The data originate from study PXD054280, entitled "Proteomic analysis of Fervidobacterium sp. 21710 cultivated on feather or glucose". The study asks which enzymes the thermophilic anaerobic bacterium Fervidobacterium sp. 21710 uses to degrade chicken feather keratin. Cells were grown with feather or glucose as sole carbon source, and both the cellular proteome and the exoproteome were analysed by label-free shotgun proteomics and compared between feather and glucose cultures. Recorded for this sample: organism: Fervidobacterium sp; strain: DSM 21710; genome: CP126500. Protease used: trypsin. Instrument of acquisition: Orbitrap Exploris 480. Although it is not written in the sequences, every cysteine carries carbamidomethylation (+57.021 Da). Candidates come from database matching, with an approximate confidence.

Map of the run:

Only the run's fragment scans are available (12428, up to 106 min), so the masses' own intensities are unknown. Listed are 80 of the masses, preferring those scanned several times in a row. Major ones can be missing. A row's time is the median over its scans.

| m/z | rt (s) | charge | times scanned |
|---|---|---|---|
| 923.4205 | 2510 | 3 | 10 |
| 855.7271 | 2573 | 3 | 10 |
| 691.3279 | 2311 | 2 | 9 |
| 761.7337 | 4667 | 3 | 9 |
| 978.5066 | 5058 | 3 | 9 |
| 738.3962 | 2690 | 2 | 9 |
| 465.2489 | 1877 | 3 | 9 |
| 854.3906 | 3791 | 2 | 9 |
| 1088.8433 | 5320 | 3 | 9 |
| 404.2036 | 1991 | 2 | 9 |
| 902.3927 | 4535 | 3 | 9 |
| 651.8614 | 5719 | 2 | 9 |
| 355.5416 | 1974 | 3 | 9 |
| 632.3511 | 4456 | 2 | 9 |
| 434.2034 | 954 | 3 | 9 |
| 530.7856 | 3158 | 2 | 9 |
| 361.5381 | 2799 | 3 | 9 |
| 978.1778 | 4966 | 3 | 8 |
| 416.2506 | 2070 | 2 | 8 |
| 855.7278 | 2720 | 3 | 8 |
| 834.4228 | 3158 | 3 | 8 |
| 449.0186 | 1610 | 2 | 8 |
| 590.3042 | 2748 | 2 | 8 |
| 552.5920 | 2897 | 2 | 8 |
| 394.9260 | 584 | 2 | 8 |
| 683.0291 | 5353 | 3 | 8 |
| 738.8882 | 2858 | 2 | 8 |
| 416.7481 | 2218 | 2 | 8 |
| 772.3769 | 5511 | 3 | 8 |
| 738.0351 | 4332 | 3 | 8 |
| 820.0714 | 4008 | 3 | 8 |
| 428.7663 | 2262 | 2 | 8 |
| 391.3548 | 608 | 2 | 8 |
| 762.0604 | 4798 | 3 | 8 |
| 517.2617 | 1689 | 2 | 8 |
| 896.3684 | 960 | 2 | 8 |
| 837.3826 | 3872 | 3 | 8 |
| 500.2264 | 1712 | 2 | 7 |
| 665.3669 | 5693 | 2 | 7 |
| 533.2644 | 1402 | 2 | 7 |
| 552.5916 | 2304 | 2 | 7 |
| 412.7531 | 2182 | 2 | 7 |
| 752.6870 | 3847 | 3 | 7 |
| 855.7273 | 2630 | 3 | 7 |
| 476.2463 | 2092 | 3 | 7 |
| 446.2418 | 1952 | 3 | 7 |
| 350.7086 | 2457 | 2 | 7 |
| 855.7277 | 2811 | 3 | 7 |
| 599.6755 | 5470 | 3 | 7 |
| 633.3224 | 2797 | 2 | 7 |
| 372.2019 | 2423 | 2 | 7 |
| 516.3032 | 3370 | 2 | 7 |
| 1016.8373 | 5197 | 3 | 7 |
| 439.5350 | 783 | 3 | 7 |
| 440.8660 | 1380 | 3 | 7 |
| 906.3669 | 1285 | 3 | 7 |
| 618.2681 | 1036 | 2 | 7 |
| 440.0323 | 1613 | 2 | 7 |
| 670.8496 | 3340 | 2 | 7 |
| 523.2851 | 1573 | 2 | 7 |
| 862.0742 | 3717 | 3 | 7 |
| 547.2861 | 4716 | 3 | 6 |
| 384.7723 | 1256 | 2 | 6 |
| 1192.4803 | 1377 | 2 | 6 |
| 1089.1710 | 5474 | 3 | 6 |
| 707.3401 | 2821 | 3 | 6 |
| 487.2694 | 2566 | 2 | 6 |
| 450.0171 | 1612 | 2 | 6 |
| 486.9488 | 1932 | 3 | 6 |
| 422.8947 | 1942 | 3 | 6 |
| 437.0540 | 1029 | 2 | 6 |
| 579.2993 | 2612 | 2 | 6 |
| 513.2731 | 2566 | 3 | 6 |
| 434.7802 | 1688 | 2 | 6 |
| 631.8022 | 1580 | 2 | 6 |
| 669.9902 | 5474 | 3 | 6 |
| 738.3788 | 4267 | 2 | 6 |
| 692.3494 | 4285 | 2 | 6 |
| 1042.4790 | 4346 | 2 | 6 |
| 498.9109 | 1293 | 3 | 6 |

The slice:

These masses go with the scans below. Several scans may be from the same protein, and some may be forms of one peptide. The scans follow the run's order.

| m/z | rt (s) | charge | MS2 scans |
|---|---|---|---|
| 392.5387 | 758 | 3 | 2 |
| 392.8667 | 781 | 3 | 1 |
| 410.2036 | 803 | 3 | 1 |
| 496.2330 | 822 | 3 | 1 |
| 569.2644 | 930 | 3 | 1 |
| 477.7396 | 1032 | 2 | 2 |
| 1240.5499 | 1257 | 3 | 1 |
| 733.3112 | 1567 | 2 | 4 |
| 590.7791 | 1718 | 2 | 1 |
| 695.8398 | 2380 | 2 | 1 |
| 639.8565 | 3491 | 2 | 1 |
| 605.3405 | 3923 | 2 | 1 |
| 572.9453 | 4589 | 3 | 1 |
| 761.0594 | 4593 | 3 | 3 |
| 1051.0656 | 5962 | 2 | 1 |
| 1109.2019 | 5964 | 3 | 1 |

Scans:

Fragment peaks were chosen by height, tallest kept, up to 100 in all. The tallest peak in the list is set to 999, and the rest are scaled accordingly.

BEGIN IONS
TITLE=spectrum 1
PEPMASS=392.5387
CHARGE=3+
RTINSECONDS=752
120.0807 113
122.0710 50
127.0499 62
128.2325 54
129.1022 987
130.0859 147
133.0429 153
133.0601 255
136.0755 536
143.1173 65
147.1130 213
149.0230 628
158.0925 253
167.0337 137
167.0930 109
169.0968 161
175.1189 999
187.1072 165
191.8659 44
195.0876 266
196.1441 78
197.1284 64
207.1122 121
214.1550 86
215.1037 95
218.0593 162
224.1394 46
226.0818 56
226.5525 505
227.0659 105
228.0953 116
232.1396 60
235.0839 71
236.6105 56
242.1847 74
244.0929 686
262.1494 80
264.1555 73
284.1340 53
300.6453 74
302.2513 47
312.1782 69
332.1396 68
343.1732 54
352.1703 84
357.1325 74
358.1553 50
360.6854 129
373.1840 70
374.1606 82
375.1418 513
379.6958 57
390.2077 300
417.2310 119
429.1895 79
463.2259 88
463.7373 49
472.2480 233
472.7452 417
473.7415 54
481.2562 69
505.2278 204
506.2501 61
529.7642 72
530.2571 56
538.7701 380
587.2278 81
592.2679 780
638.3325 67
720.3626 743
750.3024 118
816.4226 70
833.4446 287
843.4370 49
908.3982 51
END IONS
Possible identities:
1) VDQLKSDQSR | firm
Peak annotations:
158.0925,y1-NH3
175.1189,y1
187.1072,a2
215.1037,b2
242.1847,internal-LK
244.0929,internal-DQ
262.1494,y2
352.1703,y6-NH3^2
360.6854,y6^2
373.1840,y3-NH3
390.2077,y3
417.2310,y7^2
472.2480,y8-H2O^2
472.7452,y8-NH3^2
481.2562,y8^2
529.7642,y9-H2O^2
530.2571,y9-NH3^2
538.7701,y9^2
592.2679,y5
720.3626,y6
816.4226,y7-NH3
833.4446,y7

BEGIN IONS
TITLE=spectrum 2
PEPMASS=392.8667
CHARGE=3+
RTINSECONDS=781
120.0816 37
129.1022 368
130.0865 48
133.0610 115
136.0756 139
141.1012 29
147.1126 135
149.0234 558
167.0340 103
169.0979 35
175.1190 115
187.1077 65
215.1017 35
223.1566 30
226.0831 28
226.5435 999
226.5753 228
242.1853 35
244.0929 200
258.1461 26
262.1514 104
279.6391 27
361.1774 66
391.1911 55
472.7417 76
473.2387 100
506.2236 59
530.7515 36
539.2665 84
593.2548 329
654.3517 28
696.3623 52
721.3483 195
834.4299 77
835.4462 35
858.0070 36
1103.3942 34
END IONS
Compared with scan 1, the neutral mass is about 0.98 Da heavier. The peaks in common include scan 1's b2, y1 and y2. Moved by the same mass, divided by the ion's charge: that scan's y3 to 391.1911, y5 to 593.2548, y6 to 721.3483, y6^2 to 361.1774, y7 to 834.4299.
Possible identities:
1) VDQLKSDQ[+0.9840]SR | firm
Peak annotations:
175.1190,y1
187.1077,a2
215.1017,b2
262.1514,y2
361.1774,y6^2
391.1911,y3
472.7417,y8-H2O^2
473.2387,y8-NH3^2
506.2236,y4
530.7515,y9-NH3^2
539.2665,y9^2
593.2548,y5
654.3517,b6-NH3
721.3483,y6
834.4299,y7

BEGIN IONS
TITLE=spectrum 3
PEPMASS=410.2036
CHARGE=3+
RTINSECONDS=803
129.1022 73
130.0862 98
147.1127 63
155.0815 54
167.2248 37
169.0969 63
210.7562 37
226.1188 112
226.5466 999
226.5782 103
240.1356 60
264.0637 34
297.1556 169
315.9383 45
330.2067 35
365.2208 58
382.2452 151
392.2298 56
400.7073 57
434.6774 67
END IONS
Possible identities: unidentified

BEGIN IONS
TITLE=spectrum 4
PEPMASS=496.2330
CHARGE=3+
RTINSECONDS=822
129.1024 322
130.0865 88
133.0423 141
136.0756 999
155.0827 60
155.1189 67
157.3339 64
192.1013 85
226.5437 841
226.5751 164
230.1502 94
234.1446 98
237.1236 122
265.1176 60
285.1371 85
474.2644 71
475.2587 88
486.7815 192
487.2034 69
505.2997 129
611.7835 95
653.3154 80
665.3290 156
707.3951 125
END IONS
Possible identities:
1) YTKQDGECGTLSK | good
Peak annotations:
129.1024,y1-H2O
130.0865,y1-NH3
133.0423,imm. C(cam)
136.0756,imm. Y
230.1502,internal-TK
234.1446,y2
237.1236,a2
265.1176,b2
505.2997,y5
611.7835,y11^2
653.3154,y12-H2O^2
665.3290,y6

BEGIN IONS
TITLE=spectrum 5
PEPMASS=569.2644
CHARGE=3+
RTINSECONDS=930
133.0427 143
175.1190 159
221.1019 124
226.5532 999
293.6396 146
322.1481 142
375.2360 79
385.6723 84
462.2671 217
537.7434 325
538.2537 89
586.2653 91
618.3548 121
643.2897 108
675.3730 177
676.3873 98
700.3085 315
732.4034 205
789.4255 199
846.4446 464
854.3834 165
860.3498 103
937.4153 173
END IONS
Possible identities:
1) RSGGGGGGGGCGGGGGVSSLR | firm
Peak annotations:
133.0427,imm. C(cam)
175.1190,y1
293.6396,b8^2
322.1481,b9^2
375.2360,y3
462.2671,y4
586.2653,b8
618.3548,y6
643.2897,b9
675.3730,y7
700.3085,b10
732.4034,y8
789.4255,y9
846.4446,y10
860.3498,b11

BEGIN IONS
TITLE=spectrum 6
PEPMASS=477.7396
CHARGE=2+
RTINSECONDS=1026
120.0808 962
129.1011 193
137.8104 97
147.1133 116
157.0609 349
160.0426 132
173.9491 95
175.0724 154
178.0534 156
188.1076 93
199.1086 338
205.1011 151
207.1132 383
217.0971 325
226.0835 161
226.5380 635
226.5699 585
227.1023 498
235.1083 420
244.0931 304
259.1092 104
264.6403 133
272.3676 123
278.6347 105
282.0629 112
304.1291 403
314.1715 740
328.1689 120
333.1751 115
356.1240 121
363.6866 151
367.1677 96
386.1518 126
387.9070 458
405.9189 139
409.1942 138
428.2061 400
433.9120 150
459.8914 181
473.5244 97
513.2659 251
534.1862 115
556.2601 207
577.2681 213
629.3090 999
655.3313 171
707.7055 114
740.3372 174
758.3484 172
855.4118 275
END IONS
Possible identities: no reliable match

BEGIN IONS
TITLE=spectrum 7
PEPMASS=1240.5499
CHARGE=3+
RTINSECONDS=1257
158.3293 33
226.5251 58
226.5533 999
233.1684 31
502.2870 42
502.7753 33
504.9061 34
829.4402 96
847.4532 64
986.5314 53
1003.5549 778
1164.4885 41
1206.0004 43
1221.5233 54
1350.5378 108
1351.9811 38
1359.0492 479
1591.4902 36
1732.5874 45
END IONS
Possible identities: no reliable match

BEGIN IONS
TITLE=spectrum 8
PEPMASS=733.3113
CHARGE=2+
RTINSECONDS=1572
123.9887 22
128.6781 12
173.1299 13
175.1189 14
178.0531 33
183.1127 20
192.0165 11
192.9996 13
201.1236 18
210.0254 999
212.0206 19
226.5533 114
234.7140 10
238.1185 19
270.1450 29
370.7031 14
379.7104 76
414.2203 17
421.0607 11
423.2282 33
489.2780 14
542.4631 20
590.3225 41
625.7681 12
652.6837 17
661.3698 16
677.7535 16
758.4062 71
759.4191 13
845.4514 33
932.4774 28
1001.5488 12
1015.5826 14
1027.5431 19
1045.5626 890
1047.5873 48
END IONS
Possible identities: none found

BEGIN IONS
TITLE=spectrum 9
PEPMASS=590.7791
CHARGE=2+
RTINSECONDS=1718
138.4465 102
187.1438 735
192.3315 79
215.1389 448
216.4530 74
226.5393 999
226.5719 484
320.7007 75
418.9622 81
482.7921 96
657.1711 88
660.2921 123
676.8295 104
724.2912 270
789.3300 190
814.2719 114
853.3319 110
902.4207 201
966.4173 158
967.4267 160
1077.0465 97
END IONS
Possible identities:
1) TLLEGEESRM[+15.9949] | fair
Peak annotations:
187.1438,a2
215.1389,b2
660.2921,y6-CH4SO
724.2912,y6
853.3319,y7
902.4207,y8-CH4SO
966.4173,y8
967.4267,y8 iso1

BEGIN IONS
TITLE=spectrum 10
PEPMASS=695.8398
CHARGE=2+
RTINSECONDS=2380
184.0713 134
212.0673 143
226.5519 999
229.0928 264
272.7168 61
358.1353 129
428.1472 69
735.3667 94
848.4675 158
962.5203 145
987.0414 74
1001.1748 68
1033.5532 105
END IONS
Possible identities:
1) NNEANLNFNNVK | good
Protein: Fibronectin (JM64_01780, A0A172T1Y9, Fervidobacterium pennivorans)
Peak annotations:
212.0673,b2-NH3
229.0928,b2
358.1353,b3
735.3667,y6
848.4675,y7
962.5203,y8
1033.5532,y9

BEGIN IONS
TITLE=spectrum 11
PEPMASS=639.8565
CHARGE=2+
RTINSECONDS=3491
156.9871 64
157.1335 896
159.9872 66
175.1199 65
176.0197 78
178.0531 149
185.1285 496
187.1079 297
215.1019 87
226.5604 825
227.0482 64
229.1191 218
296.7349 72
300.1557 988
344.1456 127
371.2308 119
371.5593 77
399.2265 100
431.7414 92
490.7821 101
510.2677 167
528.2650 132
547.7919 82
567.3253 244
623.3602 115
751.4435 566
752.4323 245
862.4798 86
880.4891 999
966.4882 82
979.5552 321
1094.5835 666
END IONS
Possible identities:
1) ALDVEIATYRK | firm
Peak annotations:
157.1335,a2
185.1285,b2
187.1079,internal-DV-CO
215.1019,internal-DV
229.1191,internal-LD
300.1557,b3
344.1456,internal-DVE
371.2308,a4
399.2265,b4
431.7414,y7-H2O^2
528.2650,b5
547.7919,y9^2
567.3253,y4
751.4435,y6
862.4798,y7-H2O
880.4891,y7
979.5552,y8
1094.5835,y9

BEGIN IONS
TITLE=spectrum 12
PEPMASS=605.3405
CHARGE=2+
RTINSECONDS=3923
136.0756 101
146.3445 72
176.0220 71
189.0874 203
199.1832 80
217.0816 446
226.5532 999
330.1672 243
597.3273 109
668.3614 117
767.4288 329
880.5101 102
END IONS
Possible identities:
1) SELIVATFTTK | firm
Protein: Fibronectin (JM64_01780, A0A172T1Y9, Fervidobacterium pennivorans)
Peak annotations:
189.0874,a2
217.0816,b2
330.1672,b3
597.3273,y5
668.3614,y6
767.4288,y7
880.5101,y8

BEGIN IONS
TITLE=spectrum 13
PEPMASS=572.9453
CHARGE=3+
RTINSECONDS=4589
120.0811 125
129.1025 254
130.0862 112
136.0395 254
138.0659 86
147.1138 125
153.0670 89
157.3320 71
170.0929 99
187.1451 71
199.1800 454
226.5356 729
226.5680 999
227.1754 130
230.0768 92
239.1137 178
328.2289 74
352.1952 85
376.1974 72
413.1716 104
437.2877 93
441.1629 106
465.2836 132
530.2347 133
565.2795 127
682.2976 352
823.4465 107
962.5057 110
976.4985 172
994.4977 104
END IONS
Possible identities: not identified

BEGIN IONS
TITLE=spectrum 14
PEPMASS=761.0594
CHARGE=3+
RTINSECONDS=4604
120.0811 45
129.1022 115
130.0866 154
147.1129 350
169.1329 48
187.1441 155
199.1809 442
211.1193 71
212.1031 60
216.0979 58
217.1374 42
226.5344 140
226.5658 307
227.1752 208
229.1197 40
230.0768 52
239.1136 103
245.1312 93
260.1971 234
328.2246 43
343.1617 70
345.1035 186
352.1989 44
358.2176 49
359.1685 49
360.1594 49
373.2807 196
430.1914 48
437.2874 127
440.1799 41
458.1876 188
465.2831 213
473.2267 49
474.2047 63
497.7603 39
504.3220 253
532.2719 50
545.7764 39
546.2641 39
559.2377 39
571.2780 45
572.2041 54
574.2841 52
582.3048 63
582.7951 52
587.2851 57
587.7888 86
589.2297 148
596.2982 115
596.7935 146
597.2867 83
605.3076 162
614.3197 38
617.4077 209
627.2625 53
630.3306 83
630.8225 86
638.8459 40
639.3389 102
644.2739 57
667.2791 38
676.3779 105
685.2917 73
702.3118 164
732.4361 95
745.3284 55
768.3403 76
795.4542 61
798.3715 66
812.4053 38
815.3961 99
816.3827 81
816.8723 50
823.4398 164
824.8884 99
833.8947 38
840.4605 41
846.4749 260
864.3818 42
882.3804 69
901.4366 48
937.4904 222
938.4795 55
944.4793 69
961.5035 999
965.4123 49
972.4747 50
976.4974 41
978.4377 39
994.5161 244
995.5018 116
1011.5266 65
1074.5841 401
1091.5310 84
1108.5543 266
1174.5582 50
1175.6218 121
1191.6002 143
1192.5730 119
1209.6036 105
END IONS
Possible identities: none found

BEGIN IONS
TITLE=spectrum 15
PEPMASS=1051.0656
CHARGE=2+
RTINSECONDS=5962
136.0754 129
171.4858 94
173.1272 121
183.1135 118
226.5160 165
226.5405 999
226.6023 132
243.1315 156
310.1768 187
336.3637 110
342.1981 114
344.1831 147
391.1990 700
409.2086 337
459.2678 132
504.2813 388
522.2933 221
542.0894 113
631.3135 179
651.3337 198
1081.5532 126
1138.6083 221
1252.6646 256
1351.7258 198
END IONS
Possible identities:
1) [-17.0265]-QPVTLEVVNGPFVDTIVYK | good
Protein: ABC transporter substrate-binding protein (ENT78_00835, A0A7V4KBD4, Fervidobacterium pennivorans)
Peak annotations:
136.0754,imm. Y
310.1768,y2
344.1831,internal-TLE
391.1990,b4-H2O
409.2086,b4
504.2813,b5-H2O
522.2933,b5
651.3337,b6
1138.6083,y10
1252.6646,y11
1351.7258,y12

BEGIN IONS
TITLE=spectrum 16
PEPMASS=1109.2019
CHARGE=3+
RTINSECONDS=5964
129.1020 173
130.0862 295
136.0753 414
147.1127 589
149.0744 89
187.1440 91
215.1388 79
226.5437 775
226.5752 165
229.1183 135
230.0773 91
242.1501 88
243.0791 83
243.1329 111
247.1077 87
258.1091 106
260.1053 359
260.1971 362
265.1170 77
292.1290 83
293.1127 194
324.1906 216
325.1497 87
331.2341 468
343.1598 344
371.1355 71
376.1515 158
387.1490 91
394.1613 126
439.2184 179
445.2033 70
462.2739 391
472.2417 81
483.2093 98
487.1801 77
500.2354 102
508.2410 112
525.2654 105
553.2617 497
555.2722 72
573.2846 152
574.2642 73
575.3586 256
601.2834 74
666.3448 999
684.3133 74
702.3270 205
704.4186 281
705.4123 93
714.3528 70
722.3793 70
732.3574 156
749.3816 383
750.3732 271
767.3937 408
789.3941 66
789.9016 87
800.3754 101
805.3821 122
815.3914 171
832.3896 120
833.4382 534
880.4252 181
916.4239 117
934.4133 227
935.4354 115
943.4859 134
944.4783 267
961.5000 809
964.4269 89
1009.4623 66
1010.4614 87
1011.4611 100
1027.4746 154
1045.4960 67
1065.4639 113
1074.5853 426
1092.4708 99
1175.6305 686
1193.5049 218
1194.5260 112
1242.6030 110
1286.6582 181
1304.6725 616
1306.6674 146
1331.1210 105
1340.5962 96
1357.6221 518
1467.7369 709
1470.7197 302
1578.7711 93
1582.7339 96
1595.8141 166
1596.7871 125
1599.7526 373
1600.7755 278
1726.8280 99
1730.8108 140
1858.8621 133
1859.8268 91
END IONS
Possible identities:
1) [-17.0265]-QVLDNLTMEKSDLEMQYETLQEELMALK | firm
Peak annotations:
129.1020,y1-H2O
130.0862,y1-NH3
136.0753,imm. Y
147.1127,y1
187.1440,internal-LT-CO
215.1388,internal-LT
229.1183,internal-LD
230.0773,internal-DN
242.1501,internal-LQ
243.1329,internal-LE
258.1091,internal-QE
260.1053,internal-MQ
260.1971,y2
265.1170,internal-YE-CO
292.1290,internal-QY
293.1127,internal-YE
324.1906,b3
331.2341,y3
343.1598,internal-LDN
376.1515,internal-YET-H2O
387.1490,internal-QEE
394.1613,internal-YET
439.2184,b4
462.2739,y4
472.2417,internal-ETLQ
500.2354,internal-LQEE
525.2654,a5
553.2617,b5
575.3586,y5
666.3448,b6
749.3816,b7-H2O
750.3732,b7-NH3
767.3937,b7
789.3941,y13-H2O^2
789.9016,y13-H2O^2 iso1
800.3754,b14^2
833.4382,y7
880.4252,b8-H2O
943.4859,y8-H2O
944.4783,y8-NH3
961.5000,y8
1009.4623,b9-H2O
1011.4611,b17^2
1027.4746,b9
1074.5853,y9
1175.6305,y10
1242.6030,b11
1286.6582,y11-H2O
1304.6725,y11
1340.5962,b12-NH3
1357.6221,b12
1467.7369,y12
1470.7197,b13
1578.7711,y13-NH3
1582.7339,b14-NH3
1599.7526,b14
1726.8280,y14
1730.8108,b15
1858.8621,b16

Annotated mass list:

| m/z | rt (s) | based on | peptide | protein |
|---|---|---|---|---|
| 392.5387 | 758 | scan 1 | VDQLKSDQSR | - |
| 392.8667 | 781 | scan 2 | VDQLKSDQ[+0.9840]SR | - |
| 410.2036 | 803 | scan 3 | unknown | - |
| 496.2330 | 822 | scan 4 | YTKQDGECGTLSK | - |
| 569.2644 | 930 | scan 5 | RSGGGGGGGGCGGGGGVSSLR | - |
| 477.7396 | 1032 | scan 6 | unknown | - |
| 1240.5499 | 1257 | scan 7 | unknown | - |
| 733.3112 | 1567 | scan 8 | unknown | - |
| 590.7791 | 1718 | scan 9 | TLLEGEESRM[+15.9949] (uncertain) | - |
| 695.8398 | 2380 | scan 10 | NNEANLNFNNVK | Fibronectin (A0A172T1Y9) |
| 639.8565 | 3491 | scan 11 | ALDVEIATYRK | - |
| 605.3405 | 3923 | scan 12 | SELIVATFTTK | Fibronectin (A0A172T1Y9) |
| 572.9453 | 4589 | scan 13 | unknown | - |
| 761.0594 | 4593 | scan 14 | unknown | - |
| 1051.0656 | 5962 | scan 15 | [-17.0265]-QPVTLEVVNGPFVDTIVYK | ABC transporter substrate-binding protein (A0A7V4KBD4) |
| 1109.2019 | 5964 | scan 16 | [-17.0265]-QVLDNLTMEKSDLEMQYETLQEELMALK | - |

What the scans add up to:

- Scans 10 and 12: 2 peptides of Fibronectin (JM64_01780, A0A172T1Y9, Fervidobacterium pennivorans). These scans cover residues 44-55 and 214-224 of its 732 residues.